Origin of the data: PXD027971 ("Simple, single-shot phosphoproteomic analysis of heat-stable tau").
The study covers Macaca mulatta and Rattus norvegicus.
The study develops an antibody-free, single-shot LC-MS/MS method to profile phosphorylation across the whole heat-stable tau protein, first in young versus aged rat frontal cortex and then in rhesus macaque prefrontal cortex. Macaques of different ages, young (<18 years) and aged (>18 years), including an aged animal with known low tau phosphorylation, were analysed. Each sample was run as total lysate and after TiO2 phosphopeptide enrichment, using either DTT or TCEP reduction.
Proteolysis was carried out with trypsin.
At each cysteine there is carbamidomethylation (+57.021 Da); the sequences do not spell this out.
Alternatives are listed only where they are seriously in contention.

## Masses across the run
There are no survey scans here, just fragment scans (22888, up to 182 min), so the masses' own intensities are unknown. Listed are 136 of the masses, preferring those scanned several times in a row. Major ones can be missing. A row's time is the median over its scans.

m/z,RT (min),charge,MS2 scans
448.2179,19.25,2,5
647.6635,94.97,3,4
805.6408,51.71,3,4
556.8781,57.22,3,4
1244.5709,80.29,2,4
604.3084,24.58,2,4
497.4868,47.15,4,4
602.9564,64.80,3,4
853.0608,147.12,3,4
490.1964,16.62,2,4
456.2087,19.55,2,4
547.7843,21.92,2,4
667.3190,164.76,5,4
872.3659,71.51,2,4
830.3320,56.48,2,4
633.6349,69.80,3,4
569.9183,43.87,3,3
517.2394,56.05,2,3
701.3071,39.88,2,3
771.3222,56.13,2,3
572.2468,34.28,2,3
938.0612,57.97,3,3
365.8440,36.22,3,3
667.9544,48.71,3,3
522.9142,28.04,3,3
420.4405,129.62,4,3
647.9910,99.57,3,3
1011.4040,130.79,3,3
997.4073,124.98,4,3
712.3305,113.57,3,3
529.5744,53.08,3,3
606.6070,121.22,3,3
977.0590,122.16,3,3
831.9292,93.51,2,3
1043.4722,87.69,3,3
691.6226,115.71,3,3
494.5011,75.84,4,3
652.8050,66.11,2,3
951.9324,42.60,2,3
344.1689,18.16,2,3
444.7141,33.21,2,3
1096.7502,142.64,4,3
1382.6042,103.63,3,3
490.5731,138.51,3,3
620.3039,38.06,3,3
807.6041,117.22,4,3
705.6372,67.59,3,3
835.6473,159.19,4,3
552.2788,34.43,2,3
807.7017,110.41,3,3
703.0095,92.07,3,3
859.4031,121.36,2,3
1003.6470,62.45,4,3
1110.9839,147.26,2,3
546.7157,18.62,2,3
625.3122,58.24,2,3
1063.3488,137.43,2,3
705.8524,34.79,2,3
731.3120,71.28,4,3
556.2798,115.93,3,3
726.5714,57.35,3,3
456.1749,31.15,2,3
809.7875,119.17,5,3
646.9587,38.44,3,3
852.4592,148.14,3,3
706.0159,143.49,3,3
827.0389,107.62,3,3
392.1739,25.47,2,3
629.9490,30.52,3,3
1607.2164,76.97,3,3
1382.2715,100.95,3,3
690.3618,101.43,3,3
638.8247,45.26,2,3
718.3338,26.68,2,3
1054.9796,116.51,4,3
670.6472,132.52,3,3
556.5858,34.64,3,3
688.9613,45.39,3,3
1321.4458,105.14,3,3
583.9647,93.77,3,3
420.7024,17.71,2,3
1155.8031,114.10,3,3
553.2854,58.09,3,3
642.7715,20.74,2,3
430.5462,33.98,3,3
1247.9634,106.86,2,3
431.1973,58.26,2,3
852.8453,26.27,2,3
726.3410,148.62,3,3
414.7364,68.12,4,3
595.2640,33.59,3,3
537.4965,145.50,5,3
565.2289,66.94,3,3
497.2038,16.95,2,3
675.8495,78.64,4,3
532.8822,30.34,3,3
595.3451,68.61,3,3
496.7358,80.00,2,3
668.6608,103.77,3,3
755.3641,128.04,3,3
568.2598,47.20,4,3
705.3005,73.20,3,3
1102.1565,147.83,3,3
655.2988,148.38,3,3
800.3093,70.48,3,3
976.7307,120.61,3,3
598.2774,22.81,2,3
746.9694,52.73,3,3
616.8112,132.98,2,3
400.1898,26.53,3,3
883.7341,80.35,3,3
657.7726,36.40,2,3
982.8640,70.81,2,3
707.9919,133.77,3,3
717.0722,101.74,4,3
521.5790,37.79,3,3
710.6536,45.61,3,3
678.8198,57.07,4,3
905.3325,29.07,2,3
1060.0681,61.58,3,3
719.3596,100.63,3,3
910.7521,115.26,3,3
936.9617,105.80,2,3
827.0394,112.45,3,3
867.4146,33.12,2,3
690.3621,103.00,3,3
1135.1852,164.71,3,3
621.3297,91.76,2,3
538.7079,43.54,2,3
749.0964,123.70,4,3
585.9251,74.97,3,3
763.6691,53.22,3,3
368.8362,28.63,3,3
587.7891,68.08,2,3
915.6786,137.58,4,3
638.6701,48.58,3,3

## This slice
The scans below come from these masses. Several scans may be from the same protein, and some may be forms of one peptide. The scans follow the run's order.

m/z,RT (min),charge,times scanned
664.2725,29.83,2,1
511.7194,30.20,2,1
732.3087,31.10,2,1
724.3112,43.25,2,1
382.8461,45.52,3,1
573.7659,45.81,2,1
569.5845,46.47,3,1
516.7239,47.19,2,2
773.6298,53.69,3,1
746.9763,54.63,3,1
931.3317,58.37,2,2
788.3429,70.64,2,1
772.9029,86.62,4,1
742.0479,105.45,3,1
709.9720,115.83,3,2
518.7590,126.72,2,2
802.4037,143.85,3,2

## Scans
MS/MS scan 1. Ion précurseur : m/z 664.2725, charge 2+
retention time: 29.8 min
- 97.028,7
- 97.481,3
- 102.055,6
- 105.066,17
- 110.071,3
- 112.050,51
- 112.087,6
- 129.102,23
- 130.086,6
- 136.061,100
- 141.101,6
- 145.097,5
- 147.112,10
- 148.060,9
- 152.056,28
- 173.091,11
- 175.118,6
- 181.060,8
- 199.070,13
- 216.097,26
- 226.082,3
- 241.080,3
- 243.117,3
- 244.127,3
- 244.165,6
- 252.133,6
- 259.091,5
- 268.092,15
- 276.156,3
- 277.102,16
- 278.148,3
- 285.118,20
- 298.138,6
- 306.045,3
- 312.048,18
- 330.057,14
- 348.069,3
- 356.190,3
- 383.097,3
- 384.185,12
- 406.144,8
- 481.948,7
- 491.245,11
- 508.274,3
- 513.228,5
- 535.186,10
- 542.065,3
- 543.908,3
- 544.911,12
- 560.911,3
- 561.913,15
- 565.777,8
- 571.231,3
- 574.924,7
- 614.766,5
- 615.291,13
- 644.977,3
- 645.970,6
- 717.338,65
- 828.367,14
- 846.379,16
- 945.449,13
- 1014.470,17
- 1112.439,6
Shortlist:
#1 SQS[+79.9663]VEPESQEK (prob. 99%)
Source protein: Pre-mRNA-splicing factor 38B (Prpf38b, Q6AXY7, Rattus norvegicus)
Explained peaks: 102.055: Imm-E, 129.102: y1-H2O+, 130.086: y1-NH3+, 147.112: y1+, 199.070: b2-NH3+, 216.097: b2+, 276.156: y2+, 285.118: b3-H3PO4+, 383.097: b3+, 384.185: b4-H3PO4+, 491.245: y4+, 513.228: b5-H3PO4+, 571.231: internal PESQE, 717.338: y6+, 828.367: y7-H2O+, 846.379: y7+, 945.449: y8+, 1014.470: y9-H3PO4+, 1112.439: y9+

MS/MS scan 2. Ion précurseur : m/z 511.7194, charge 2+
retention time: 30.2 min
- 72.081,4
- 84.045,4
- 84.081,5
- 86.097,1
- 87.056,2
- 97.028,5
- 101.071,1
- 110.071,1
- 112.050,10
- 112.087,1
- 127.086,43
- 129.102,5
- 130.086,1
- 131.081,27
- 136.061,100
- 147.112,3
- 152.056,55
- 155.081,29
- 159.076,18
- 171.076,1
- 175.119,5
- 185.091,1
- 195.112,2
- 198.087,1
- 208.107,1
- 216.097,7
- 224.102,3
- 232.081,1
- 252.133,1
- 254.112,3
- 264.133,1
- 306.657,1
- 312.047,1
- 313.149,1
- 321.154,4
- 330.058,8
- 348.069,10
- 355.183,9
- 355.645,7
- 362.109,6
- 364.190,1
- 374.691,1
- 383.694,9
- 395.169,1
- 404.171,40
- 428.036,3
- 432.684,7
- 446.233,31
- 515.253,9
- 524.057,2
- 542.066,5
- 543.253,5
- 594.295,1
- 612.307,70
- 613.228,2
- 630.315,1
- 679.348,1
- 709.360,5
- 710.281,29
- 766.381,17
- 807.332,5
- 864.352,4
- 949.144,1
Shortlist:
#1 SAGPPS[+79.9663]PSSR (prob. 99%)
Source protein: Drebrin-like protein (Dbnl, Q9JHL4, Rattus norvegicus)
Explained peaks: 112.087: Imm-R-NH3, 127.086: internal GP-CO, 131.081: a2+, 155.081: internal GP, 159.076: b2+, 175.119: y1+, 185.091: internal PS, 195.112: internal PP, 198.087: b3-H2O+, 216.097: b3+, 252.133: internal GPP, 306.657: y6-H3PO4++, 313.149: b4+, 355.183: y7-H3PO4++, 355.645: y6++, 362.109: internal PPS[+79.9663], 383.694: y8-H3PO4++, 395.169: y7-H2O++, 404.171: y7++, 432.684: y8++, 446.233: y4+, 515.253: y5-H3PO4+, 612.307: y6-H3PO4+, 613.228: y5+, 709.360: y7-H3PO4+, 710.281: y6+, 766.381: y8-H3PO4+, 807.332: y7+, 864.352: y8+

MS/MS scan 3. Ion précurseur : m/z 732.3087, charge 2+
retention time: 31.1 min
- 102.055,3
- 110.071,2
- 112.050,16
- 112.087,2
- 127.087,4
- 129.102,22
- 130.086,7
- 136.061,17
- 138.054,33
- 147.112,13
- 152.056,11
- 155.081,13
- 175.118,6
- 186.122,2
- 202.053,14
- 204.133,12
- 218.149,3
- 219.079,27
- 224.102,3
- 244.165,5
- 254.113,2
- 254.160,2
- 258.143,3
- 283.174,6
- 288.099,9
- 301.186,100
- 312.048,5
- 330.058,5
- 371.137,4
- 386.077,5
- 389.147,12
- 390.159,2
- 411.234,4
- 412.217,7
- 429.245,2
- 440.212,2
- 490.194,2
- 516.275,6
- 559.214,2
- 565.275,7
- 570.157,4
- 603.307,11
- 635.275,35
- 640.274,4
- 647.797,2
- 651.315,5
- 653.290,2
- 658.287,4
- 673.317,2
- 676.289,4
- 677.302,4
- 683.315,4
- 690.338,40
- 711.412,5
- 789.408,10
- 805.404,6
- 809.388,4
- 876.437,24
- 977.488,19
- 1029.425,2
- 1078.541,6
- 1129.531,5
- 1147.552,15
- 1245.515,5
Shortlist:
#1 AM[+15.9949]S[+79.9663]TTSVSSSQPGK (prob. 99%)
Source protein: Drebrin-like protein (Dbnl, Q9JHL4, Rattus norvegicus)
Explained peaks: 129.102: y1-H2O+, 130.086: y1-NH3+, 147.112: y1+, 155.081: b2-CH4SO+, 186.122: y2-H2O+, 204.133: y2+, 219.079: b2+, 283.174: y3-H2O+, 288.099: b3-H3PO4+, 301.186: y3+, 386.077: b3+, 389.147: b4-H3PO4+, 390.159: internal SSSQ, 411.234: y4-H2O+, 412.217: y4-NH3+, 429.245: y4+, 490.194: b5-H3PO4+, 516.275: y5+, 570.157: b5-H2O+, 603.307: y6+, 647.797: y13-H3PO4++, 673.317: y7-NH3+, 676.289: b7-H3PO4+, 683.315: parent-H3PO4++, 690.338: y7+, 789.408: y8+, 876.437: y9+, 977.488: y10+, 1078.541: y11+, 1147.552: y12-H3PO4+

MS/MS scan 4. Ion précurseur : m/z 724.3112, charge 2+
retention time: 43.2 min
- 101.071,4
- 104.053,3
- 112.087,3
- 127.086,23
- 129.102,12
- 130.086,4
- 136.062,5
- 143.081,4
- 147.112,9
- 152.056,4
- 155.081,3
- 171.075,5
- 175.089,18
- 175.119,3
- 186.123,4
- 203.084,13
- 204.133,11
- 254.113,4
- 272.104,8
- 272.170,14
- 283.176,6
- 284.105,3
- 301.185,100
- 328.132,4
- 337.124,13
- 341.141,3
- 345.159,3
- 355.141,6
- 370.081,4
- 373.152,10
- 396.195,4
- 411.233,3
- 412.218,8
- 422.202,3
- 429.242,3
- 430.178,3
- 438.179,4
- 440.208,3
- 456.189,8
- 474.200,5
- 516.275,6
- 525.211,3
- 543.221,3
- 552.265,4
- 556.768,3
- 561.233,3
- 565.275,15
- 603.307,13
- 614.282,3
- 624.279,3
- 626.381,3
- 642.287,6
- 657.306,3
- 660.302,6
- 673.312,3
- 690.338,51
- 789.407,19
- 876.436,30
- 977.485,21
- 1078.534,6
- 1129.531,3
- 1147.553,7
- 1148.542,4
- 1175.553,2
Against scan 3, this peptide measures about 16.00 Da lighter. Recurring here: scan 3's y4+, y5+, y6+, y7+, y8+, y9+, y10+ and y11+. Moved by the same mass: scan 3's b2+ to 203.084, b3+ to 370.081.
Shortlist:
#1 AMS[+79.9663]TTSVSSSQPGK (prob. 99%)
Source protein: Drebrin-like protein (Dbnl, Q9JHL4, Rattus norvegicus)
Explained peaks: 101.071: Imm-Q, 104.053: Imm-M, 127.086: internal PG-CO, 129.102: y1-H2O+, 130.086: y1-NH3+, 147.112: y1+, 155.081: internal PG, 175.089: a2+, 186.123: y2-H2O+, 203.084: b2+, 204.133: y2+, 272.104: b3-H3PO4+, 283.176: y3-H2O+, 301.185: y3+, 370.081: b3+, 373.152: b4-H3PO4+, 411.233: y4-H2O+, 412.218: y4-NH3+, 429.242: y4+, 474.200: b5-H3PO4+, 516.275: y5+, 561.233: b6-H3PO4+, 603.307: y6+, 660.302: b7-H3PO4+, 673.312: y7-NH3+, 690.338: y7+, 789.407: y8+, 876.436: y9+, 977.485: y10+, 1078.534: y11+, 1147.553: y12-H3PO4+

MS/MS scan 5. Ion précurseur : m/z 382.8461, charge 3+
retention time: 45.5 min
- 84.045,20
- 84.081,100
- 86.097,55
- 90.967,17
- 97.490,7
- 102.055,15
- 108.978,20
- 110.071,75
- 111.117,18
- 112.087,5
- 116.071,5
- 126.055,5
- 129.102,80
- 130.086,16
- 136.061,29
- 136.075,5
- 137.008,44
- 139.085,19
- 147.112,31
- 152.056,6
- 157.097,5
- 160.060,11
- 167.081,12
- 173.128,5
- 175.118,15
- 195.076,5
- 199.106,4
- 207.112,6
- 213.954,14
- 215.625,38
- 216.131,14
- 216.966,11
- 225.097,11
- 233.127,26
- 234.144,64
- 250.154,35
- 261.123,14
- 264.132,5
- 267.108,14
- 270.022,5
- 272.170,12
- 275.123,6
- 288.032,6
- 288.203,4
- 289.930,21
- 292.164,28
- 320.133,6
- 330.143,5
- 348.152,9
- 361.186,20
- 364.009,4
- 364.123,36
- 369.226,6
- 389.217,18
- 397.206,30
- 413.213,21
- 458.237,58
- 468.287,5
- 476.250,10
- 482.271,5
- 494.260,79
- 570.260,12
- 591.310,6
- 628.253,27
Shortlist:
#1 KYS[+79.9663]PPPYSK (prob. 99%)
Source protein: Neuronal tyrosine-phosphorylated phosphoinositide-3-kinase adaptor 2 (NYAP2, A0A1D5QY88, Macaca mulatta)
Explained peaks: 84.081: Imm-K-NH3, 129.102: y1-H2O+, 130.086: y1-NH3+, 136.075: Imm-Y, 147.112: y1+, 199.106: y3++, 216.131: y2-H2O+, 234.144: y2+, 292.164: b2+, 330.143: internal PYS-H2O, 348.152: internal PYS, 361.186: b3-H3PO4+, 397.206: y3+, 458.237: b4-H3PO4+, 476.250: y4-H2O+, 494.260: y4+, 591.310: y5+

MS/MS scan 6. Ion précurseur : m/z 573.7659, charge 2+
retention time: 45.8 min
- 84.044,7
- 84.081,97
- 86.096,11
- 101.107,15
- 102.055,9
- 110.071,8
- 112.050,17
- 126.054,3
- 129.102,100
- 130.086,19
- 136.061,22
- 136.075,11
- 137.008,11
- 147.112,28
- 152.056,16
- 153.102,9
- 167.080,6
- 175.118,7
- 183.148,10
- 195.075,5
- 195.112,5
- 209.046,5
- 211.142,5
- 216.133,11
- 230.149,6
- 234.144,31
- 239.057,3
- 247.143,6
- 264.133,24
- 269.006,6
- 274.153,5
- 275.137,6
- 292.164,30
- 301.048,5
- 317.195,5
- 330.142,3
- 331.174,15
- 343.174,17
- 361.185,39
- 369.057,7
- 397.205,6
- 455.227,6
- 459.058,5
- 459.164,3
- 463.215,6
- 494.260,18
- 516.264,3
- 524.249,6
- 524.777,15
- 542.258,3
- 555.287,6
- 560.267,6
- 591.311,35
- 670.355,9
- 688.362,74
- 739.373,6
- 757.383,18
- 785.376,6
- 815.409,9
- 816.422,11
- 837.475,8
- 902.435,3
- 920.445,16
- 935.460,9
Same neutral mass as scan 5, at another charge and at about the same time. Recurring here: that scan's b2+, y1+, y2+, y3+, y4+ and y5+.
Shortlist:
#1 KYS[+79.9663]PPPYSK (prob. 99%)
Source protein: Neuronal tyrosine-phosphorylated phosphoinositide-3-kinase adaptor 2 (NYAP2, A0A1D5QY88, Macaca mulatta)
Explained peaks: 84.081: Imm-K-NH3, 101.107: a1+, 129.102: y1-H2O+, 130.086: y1-NH3+, 136.075: Imm-Y, 147.112: y1+, 195.112: internal PP, 216.133: y2-H2O+, 234.144: y2+, 274.153: b2-H2O+, 275.137: b2-NH3+, 292.164: b2+, 361.185: b3-H3PO4+, 397.205: y3+, 455.227: internal PPPY, 459.164: b3+, 494.260: y4+, 524.777: parent-H3PO4++, 542.258: internal PPPYS, 555.287: b5-H3PO4+, 591.311: y5+, 670.355: y6-H2O+, 688.362: y6+, 757.383: y7-H3PO4+, 815.409: b7-H3PO4+, 902.435: b8-H3PO4+, 920.445: y8-H3PO4+

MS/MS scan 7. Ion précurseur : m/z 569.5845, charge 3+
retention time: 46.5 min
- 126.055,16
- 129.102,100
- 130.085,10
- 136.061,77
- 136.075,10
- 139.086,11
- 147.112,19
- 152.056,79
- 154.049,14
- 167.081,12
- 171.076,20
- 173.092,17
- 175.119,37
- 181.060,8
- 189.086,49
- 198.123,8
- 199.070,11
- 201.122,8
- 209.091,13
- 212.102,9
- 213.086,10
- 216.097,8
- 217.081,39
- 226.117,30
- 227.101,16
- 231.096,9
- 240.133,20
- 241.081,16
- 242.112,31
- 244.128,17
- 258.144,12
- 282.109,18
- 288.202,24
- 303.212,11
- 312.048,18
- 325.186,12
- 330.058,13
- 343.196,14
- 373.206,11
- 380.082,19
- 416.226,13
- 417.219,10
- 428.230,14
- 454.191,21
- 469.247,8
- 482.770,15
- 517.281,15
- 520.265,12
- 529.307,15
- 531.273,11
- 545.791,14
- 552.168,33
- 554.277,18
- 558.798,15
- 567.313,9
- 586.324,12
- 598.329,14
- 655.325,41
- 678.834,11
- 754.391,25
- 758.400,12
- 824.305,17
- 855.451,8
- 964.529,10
Shortlist:
#1 SEEETS[+79.9663]PLVTHQNR (prob. 95%)
Source protein: Amino acid transporter (Slc1a4, A6JQ21, Rattus norvegicus)
Explained peaks: 175.119: y1+, 189.086: a2+, 199.070: b2-H2O+, 217.081: b2+, 417.219: y3+, 482.770: y8++, 517.281: y9-H3PO4++, 554.277: y4+, 655.325: y5+, 754.391: y6+, 964.529: y8+

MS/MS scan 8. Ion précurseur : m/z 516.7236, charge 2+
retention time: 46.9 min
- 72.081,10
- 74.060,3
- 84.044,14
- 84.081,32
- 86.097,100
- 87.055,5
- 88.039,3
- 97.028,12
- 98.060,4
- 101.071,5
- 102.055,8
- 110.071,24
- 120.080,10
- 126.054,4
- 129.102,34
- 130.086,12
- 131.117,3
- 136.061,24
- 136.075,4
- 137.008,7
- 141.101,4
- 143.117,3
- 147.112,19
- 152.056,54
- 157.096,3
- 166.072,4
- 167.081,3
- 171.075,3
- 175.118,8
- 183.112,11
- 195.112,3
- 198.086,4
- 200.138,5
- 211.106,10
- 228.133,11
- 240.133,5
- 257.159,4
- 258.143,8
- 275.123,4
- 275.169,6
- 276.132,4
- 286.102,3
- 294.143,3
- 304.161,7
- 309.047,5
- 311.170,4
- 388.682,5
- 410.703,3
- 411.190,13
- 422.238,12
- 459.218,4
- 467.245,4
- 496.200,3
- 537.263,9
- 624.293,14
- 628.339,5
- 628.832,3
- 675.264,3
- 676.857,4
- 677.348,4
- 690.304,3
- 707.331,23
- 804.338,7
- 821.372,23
Shortlist:
#1 LNT[+79.9663]SDFQK (prob. 98%)
Source protein: AKT1 substrate 1 (Proline-rich) (Predicted), isoform CRA_e (Akt1s1_predicted, A6JAT0, Rattus norvegicus)
Explained peaks: 84.044: Imm-Q-NH3, 84.081: Imm-K-NH3, 86.097: Imm-L/I, 87.055: Imm-N, 88.039: Imm-D, 101.071: Imm-Q, 120.080: Imm-F, 129.102: y1-H2O+, 130.086: y1-NH3+, 147.112: y1+, 200.138: a2+, 211.106: b2-NH3+, 228.133: b2+, 257.159: y2-H2O+, 258.143: y2-NH3+, 275.169: y2+, 276.132: internal FQ, 311.170: b3-H3PO4+, 411.190: y7-H3PO4++, 422.238: y3+, 537.263: y4+, 624.293: y5+, 707.331: y6-H3PO4+, 821.372: y7-H3PO4+

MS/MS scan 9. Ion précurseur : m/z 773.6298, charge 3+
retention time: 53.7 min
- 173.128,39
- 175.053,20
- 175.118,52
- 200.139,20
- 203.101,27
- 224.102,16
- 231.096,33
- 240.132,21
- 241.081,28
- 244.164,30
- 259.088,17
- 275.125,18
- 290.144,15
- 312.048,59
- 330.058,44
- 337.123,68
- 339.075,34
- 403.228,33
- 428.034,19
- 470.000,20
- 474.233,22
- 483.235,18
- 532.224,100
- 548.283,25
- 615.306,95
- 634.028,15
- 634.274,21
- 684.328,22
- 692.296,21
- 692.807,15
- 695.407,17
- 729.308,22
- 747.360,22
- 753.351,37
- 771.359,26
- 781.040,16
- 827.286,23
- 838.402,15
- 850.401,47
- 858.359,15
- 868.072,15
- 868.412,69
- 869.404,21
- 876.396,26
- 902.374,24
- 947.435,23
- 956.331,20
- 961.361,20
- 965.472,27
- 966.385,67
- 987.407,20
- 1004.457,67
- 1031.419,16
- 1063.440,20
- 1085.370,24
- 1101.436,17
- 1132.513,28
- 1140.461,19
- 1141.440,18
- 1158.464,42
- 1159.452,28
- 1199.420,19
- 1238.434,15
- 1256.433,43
Shortlist:
#1 TEARS[+79.9663]SDEENGPPSS[+79.9663]PDLDR (prob. 55%)
#2 TEARSS[+79.9663]DEENGPPSS[+79.9663]PDLDR (prob. 40%)
#3 T[+79.9663]EARSSDEENGPPSS[+79.9663]PDLDR (prob. 5%)
The site of the modification is ambiguous.
Source protein: AKT1 substrate 1 (Proline-rich) (Predicted), isoform CRA_e (Akt1s1_predicted, A6JAT0, Rattus norvegicus)
Explained peaks for the leading candidate: 175.118: y1+, 203.101: a2+, 231.096: b2+, 241.081: internal EE-H2O, 259.088: internal EE, 290.144: y2+, 403.228: y3+, 483.235: y9-H3PO4++, 532.224: y9++, 615.306: y5+, 684.328: y6-H3PO4+, 729.308: b7-H3PO4+, 771.359: y7-H3PO4+, 827.286: b7+, 858.359: b8-H3PO4+, 868.412: y8-H3PO4+, 956.331: b8+, 965.472: y9-H3PO4+, 966.385: y8+, 987.407: b9-H3PO4+, 1063.440: y9+, 1085.370: b9+, 1101.436: b10-H3PO4+, 1158.464: b11-H3PO4+, 1199.420: b10+, 1238.434: b11-H2O+, 1256.433: b11+

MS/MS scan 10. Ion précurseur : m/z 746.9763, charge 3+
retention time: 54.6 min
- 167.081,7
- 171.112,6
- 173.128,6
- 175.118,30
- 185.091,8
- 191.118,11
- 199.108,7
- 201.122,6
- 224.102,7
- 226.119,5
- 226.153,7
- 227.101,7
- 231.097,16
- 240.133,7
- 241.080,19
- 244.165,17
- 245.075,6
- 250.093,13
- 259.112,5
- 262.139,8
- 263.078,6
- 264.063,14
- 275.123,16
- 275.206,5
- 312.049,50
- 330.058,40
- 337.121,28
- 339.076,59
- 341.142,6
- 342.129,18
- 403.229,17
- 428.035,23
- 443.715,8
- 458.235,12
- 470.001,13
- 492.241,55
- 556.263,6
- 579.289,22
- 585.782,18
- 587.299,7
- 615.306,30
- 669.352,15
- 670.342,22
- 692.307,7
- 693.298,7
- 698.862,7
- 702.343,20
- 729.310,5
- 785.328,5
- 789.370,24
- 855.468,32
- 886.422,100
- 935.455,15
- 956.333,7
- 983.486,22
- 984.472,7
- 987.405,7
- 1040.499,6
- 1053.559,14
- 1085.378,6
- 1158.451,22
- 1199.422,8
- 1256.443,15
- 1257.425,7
Shortlist:
#1 TEARS[+79.9663]SDEENGPPSSPDLDR (prob. 50%)
#2 TEARSS[+79.9663]DEENGPPSSPDLDR (prob. 50%)
The site of the modification is ambiguous.
Source protein: AKT1 substrate 1 (Proline-rich) (Predicted), isoform CRA_e (Akt1s1_predicted, A6JAT0, Rattus norvegicus)
Explained peaks for the leading candidate: 175.118: y1+, 231.097: b2+, 403.229: y3+, 443.715: y8++, 458.235: b4+, 492.241: y9++, 615.306: y5+, 702.343: y6+, 729.310: b7-H3PO4+, 789.370: y7+, 886.422: y8+, 956.333: b8+, 983.486: y9+, 987.405: b9-H3PO4+, 1040.499: y10+, 1085.378: b9+, 1158.451: b11-H3PO4+, 1199.422: b10+, 1256.443: b11+

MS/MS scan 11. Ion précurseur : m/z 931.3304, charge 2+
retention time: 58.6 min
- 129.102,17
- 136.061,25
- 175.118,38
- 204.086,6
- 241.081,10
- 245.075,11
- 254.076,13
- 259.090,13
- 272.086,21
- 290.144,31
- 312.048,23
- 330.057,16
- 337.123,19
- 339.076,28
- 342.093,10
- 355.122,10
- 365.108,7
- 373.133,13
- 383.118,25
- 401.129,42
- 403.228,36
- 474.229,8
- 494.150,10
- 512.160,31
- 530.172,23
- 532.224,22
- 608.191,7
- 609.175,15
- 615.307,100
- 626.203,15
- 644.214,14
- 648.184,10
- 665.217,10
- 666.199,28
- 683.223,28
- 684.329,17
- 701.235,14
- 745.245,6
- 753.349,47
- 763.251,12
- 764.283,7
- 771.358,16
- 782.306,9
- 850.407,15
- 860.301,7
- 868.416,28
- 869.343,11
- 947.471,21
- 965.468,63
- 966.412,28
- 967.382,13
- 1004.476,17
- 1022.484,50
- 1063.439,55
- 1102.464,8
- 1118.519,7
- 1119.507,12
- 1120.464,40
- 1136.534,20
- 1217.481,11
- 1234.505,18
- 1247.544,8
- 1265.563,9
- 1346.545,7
Shortlist:
#1 SS[+79.9663]DEENGPPSS[+79.9663]PDLDR (prob. 65%)
#2 S[+79.9663]SDEENGPPSS[+79.9663]PDLDR (prob. 30%)
The site of the modification is ambiguous.
Source protein: AKT1 substrate 1 (Proline-rich) (Predicted), isoform CRA_e (Akt1s1_predicted, A6JAT0, Rattus norvegicus)
Explained peaks for the leading candidate: 175.118: y1+, 241.081: internal EE-H2O, 245.075: internal DE, 259.090: internal EE, 272.086: b3-H3PO4+, 290.144: y2+, 355.122: internal EEN-H2O, 373.133: internal EEN, 401.129: b4-H3PO4+, 403.228: y3+, 530.172: b5-H3PO4+, 532.224: y9++, 615.307: y5+, 644.214: b6-H3PO4+, 684.329: y6-H3PO4+, 701.235: b7-H3PO4+, 771.358: y7-H3PO4+, 782.306: y6+, 868.416: y8-H3PO4+, 869.343: y7+, 965.468: y9-H3PO4+, 1022.484: y10-H3PO4+, 1063.439: y9+, 1120.464: y10+, 1136.534: y11-H3PO4+, 1217.481: y11-NH3+, 1234.505: y11+, 1265.563: y12-H3PO4+

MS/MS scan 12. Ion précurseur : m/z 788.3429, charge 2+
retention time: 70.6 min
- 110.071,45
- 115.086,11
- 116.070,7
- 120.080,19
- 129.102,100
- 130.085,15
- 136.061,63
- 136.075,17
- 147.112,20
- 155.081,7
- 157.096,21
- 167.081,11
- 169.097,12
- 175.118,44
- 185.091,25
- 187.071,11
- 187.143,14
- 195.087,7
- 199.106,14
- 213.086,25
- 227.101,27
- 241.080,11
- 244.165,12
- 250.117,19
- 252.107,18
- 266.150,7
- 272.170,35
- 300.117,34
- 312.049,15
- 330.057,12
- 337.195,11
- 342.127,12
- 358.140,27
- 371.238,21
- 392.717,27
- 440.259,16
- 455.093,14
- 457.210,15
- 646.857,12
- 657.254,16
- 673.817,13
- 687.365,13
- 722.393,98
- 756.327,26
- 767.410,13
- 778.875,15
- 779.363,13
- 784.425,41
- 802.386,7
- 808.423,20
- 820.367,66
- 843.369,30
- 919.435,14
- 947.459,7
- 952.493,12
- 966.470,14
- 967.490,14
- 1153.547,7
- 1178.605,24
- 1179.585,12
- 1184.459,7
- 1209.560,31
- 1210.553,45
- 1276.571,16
Shortlist:
#1 SPDPEMVPQGS[+79.9663]PVR (prob. 90%)
Source protein: Protein transport protein sec16 (Sec16a, A0A8I5ZTA3, Rattus norvegicus)
Explained peaks: 157.096: a2+, 167.081: b2-H2O+, 175.118: y1+, 185.091: b2+, 300.117: b3+, 342.127: internal DPE, 358.140: internal PEM, 371.238: y3+, 440.259: y4-H3PO4+, 457.210: internal PEMV, 657.254: b6+, 722.393: y7-H3PO4+, 756.327: b7+, 820.367: y7+, 919.435: y8+, 952.493: y9-H3PO4+, 1276.571: y11+

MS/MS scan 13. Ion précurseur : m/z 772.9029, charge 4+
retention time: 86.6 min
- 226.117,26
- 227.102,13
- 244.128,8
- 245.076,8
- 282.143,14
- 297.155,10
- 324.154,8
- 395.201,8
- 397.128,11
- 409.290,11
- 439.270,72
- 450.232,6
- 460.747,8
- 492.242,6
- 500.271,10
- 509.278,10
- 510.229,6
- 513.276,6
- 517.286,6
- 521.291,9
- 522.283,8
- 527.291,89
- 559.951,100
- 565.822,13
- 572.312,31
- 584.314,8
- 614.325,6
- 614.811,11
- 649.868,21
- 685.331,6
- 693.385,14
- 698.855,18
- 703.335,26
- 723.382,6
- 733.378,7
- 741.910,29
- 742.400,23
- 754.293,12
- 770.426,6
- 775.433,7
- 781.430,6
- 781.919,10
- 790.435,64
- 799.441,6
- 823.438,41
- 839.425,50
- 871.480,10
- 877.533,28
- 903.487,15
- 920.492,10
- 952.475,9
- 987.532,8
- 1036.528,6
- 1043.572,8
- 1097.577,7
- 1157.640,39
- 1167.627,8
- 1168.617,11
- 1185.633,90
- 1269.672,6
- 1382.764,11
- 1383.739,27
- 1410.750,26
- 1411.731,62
Shortlist:
#1 AATATRPPGPPPAPQ[+0.9840]PPSPAPSS[+79.9663]PPRPALAR (prob. 80%)
#2 AATATRPPGPPPAPQPPSPAPSS[+79.9663]PPRPALAR at M+1 (prob. 5%)
The extra dalton could be deamidation or an isotope peak.
Source protein: AKT1 substrate 1 (Proline-rich) (Predicted), isoform CRA_e (Akt1s1_predicted, A6JAT0, Rattus norvegicus)
Explained peaks for the leading candidate: 226.117: b3-H2O+, 227.102: internal PQ[+0.9840], 244.128: b3+, 282.143: internal PPS, 297.155: b4-H2O+, 324.154: internal PQ[+0.9840]P, 439.270: y8++, 450.232: internal PPSPA, 460.747: b10++, 492.242: internal PPAPQ[+0.9840], 500.271: b11-H2O++, 509.278: b11++, 559.951: y16+++, 565.822: y11-H3PO4++, 572.312: b6+, 584.314: b13-H2O++, 614.811: y11++, 649.868: y13-H3PO4++, 693.385: y14-H3PO4++, 698.855: y13++, 741.910: y15-H3PO4++, 790.435: y16-H3PO4++, 823.438: b9+, 839.425: y16++, 877.533: y8+, 903.487: y18-H3PO4++, 920.492: b10+, 952.475: y18++, 987.532: y20-H3PO4++, 1097.577: b12-NH3+, 1157.640: a13+, 1167.627: b13-H2O+, 1185.633: b13+, 1383.739: a15+, 1411.731: b15+

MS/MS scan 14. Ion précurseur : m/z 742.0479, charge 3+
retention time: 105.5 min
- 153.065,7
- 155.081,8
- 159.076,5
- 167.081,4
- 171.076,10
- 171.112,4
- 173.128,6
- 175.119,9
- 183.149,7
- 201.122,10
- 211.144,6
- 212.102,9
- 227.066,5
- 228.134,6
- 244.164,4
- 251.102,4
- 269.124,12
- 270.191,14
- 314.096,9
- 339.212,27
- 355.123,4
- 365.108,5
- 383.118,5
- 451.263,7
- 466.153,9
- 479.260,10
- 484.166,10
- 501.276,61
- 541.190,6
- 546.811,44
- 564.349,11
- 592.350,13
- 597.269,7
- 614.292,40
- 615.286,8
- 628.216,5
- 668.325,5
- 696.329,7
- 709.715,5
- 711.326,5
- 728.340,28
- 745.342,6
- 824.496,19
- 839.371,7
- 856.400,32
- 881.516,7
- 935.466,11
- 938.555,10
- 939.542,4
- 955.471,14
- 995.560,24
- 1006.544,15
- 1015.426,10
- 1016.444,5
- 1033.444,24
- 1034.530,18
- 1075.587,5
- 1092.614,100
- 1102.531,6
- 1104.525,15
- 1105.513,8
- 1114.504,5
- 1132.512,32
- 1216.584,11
Shortlist:
#1 RLS[+79.9663]PPGGSGSGVPGGGPLLPTAGR (prob. 95%)
Source protein: Neuroligin-2 (Nlgn2, Q62888, Rattus norvegicus)
Explained peaks: 155.081: internal PG, 175.119: y1+, 183.149: internal PL-CO, 211.144: internal PL, 212.102: internal PGG, 269.124: internal PGGG, 270.191: b2+, 339.212: b3-H3PO4+, 479.260: internal PGGGPL, 501.276: y5+, 546.811: y12++, 615.286: b13++, 745.342: b7+, 824.496: y8+, 881.516: y9+, 935.466: b11-H3PO4+, 995.560: y11+, 1015.426: b11-H2O+, 1033.444: b11+, 1075.587: y12-NH3+, 1092.614: y12+, 1104.525: a12+, 1114.504: b12-H2O+, 1132.512: b12+

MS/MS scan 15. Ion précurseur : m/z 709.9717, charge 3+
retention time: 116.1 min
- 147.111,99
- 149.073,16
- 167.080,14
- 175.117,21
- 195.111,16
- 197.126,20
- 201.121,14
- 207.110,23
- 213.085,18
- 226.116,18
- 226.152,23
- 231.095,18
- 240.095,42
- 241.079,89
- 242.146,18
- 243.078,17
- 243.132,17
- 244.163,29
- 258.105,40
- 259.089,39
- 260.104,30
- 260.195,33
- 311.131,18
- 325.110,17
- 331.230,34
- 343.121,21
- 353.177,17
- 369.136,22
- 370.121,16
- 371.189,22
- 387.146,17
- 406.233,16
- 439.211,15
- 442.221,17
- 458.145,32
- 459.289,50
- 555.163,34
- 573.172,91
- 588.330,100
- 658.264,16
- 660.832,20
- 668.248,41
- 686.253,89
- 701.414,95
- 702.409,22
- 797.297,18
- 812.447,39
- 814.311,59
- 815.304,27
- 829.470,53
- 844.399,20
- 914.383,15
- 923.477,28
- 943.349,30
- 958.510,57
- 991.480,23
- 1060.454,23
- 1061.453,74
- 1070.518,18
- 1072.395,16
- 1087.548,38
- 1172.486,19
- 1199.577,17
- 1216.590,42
Shortlist:
#1 GS[+79.9663]SEDDLQEEEQIEQAIK (prob. 55%)
#2 GSS[+79.9663]EDDLQEEEQLEQAIK (prob. 20%)
#3 GS[+79.9663]SEDDLQEEEQLEQAIK (prob. 20%)
Source protein: Secretogranin-2 (SCG2, F6ZTY9, Macaca mulatta)
Explained peaks for the leading candidate: 147.111: y1+, 231.095: internal EE-CO, 240.095: internal QE-H2O, 241.079: internal EE-H2O, 242.146: internal LQ, 243.132: internal IE, 258.105: internal QE, 259.089: internal EE, 260.195: y2+, 331.230: y3+, 343.121: b4-H3PO4+, 353.177: internal LQE-H2O, 369.136: internal QEE-H2O, 371.189: internal LQE, 387.146: internal QEE, 406.233: y7-H2O++, 458.145: b5-H3PO4+, 459.289: y4+, 573.172: b6-H3PO4+, 588.330: y5+, 686.253: b7-H3PO4+, 701.414: y6+, 812.447: y7-NH3+, 814.311: b8-H3PO4+, 829.470: y7+, 844.399: y14++, 943.349: b9-H3PO4+, 958.510: y8+, 1070.518: y9-NH3+, 1072.395: b10-H3PO4+, 1087.548: y9+, 1199.577: y10-NH3+, 1216.590: y10+

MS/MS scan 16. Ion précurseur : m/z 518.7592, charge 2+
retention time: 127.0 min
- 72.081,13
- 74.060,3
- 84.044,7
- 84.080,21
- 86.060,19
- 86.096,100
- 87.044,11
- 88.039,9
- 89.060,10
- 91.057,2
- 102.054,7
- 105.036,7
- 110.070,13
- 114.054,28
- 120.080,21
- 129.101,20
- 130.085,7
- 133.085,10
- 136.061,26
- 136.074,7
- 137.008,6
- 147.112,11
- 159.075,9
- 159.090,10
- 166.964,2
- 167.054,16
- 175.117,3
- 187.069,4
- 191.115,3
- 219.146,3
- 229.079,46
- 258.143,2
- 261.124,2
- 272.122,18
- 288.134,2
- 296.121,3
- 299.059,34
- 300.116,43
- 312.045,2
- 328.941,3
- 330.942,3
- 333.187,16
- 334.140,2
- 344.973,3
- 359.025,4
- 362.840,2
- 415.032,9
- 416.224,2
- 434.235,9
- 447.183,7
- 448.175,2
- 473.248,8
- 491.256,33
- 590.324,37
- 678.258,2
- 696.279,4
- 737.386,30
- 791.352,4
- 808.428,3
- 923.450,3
Shortlist:
#1 [+42.0106]-ADAFVGTWK (prob. 99%)
Source protein: Fatty acid-binding protein, heart (Fabp3, P07483, Rattus norvegicus)
Explained peaks: 72.081: Imm-V, 74.060: Imm-T, 84.080: Imm-K-NH3, 86.060: a1+, 88.039: Imm-D, 114.054: b1+, 120.080: Imm-F, 129.101: y1-H2O+, 130.085: y1-NH3+, 147.112: y1+, 159.075: internal GT, 159.090: Imm-W, 187.069: internal DA, 229.079: b2+, 258.143: internal VGT, 272.122: a3+, 288.134: internal TW, 300.116: b3+, 333.187: y2+, 416.224: y3-H2O+, 434.235: y3+, 447.183: b4+, 473.248: y4-H2O+, 491.256: y4+, 590.324: y5+, 737.386: y6+, 808.428: y7+, 923.450: y8+

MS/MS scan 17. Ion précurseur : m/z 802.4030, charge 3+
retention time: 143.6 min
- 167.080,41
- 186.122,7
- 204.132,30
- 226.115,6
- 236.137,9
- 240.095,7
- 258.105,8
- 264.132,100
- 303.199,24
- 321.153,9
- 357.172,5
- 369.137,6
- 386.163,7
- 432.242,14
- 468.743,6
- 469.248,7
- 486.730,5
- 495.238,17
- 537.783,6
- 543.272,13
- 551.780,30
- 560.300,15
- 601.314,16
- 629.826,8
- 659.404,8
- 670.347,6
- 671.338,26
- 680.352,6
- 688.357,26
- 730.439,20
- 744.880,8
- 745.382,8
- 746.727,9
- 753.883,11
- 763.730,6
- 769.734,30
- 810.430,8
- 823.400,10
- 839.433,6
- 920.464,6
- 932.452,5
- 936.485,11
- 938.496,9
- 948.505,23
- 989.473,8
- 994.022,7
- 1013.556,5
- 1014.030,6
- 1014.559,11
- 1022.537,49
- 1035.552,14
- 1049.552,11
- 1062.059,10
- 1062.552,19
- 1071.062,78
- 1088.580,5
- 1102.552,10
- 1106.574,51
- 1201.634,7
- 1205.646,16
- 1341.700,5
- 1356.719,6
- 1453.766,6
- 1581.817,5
Shortlist:
#1 S[+79.9663]PPGSARPQELVGTFIQQEVGK (prob. 99%)
Source protein: Protein transport protein sec16 (Sec16a, A0A8I5ZTA3, Rattus norvegicus)
Explained peaks: 167.080: b2-H3PO4+, 186.122: y2-H2O+, 204.132: y2+, 226.115: internal PQ, 240.095: internal QE-H2O, 258.105: internal QE, 264.132: b3-H3PO4+, 303.199: y3+, 321.153: b4-H3PO4+, 357.172: internal QEV, 386.163: internal QQE, 432.242: y4+, 469.248: internal PGSAR, 495.238: b10-H3PO4++, 543.272: y5-NH3+, 551.780: b11-H3PO4++, 560.300: y5+, 601.314: b12-H3PO4++, 629.826: b13-H3PO4++, 670.347: y6-H2O+, 680.352: b14-H3PO4++, 688.357: y6+, 746.727: y21+++, 753.883: b15-H3PO4++, 769.734: parent-H3PO4+++, 810.430: b16-H3PO4++, 948.505: y8+, 989.473: b10-H3PO4+, 994.022: y18++, 1014.030: y19-NH3++, 1022.537: y19++, 1049.552: y9+, 1062.059: y20-H2O++, 1062.552: y20-NH3++, 1071.062: y20++, 1102.552: b11-H3PO4+, 1106.574: y10+, 1205.646: y11+

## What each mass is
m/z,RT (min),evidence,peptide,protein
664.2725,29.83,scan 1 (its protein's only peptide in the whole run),SQS[+79.9663]VEPESQEK,Prpf38b (rests on one peptide)
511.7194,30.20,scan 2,SAGPPS[+79.9663]PSSR,Dbnl
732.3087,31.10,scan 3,AM[+15.9949]S[+79.9663]TTSVSSSQPGK,Dbnl
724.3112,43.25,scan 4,AMS[+79.9663]TTSVSSSQPGK,Dbnl
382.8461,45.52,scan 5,KYS[+79.9663]PPPYSK,NYAP2
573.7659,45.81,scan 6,KYS[+79.9663]PPPYSK,NYAP2
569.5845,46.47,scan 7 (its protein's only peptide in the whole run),SEEETS[+79.9663]PLVTHQNR,Slc1a4 (rests on one peptide)
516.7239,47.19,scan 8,LNT[+79.9663]SDFQK,"AKT1 substrate 1 (Proline-rich) (Predicted), isoform CRA_e (A6JAT0)"
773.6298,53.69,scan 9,TEARS[+79.9663]SDEENGPPSS[+79.9663]PDLDR (site uncertain),"AKT1 substrate 1 (Proline-rich) (Predicted), isoform CRA_e (A6JAT0)"
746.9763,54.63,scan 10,TEARS[+79.9663]SDEENGPPSSPDLDR (site uncertain),"AKT1 substrate 1 (Proline-rich) (Predicted), isoform CRA_e (A6JAT0)"
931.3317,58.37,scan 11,SS[+79.9663]DEENGPPSS[+79.9663]PDLDR (site uncertain),"AKT1 substrate 1 (Proline-rich) (Predicted), isoform CRA_e (A6JAT0)"
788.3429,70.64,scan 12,SPDPEMVPQGS[+79.9663]PVR,Sec16a
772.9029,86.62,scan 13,AATATRPPGPPPAPQ[+0.9840]PPSPAPSS[+79.9663]PPRPALAR (uncertain),"AKT1 substrate 1 (Proline-rich) (Predicted), isoform CRA_e (A6JAT0)"
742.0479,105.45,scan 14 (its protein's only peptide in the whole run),RLS[+79.9663]PPGGSGSGVPGGGPLLPTAGR,Nlgn2 (rests on one peptide)
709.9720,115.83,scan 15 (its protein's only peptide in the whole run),GS[+79.9663]SEDDLQEEEQIEQAIK (site uncertain),SCG2 (rests on one peptide)
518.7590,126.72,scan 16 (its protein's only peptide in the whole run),[+42.0106]-ADAFVGTWK,Fabp3 (rests on one peptide)
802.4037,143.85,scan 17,S[+79.9663]PPGSARPQELVGTFIQQEVGK,Sec16a

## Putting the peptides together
- Scans 2, 3 and 4: 2 peptides of Drebrin-like protein (Dbnl, Q9JHL4, Rattus norvegicus). These scans cover residues 230-239 and 275-288 of its 436 residues.
- Scans 8, 9, 10, 11 and 13: 4 peptides of AKT1 substrate 1 (Proline-rich) (Predicted), isoform CRA_e (Akt1s1_predicted, A6JAT0, Rattus norvegicus). These scans cover residues 156-186, 284-303 and 330-337 of its 342 residues.
- Scans 12 and 17: 2 peptides of Protein transport protein sec16 (Sec16a, A0A8I5ZTA3, Rattus norvegicus). These scans cover residues 546-567 and 2031-2044 of its 2366 residues.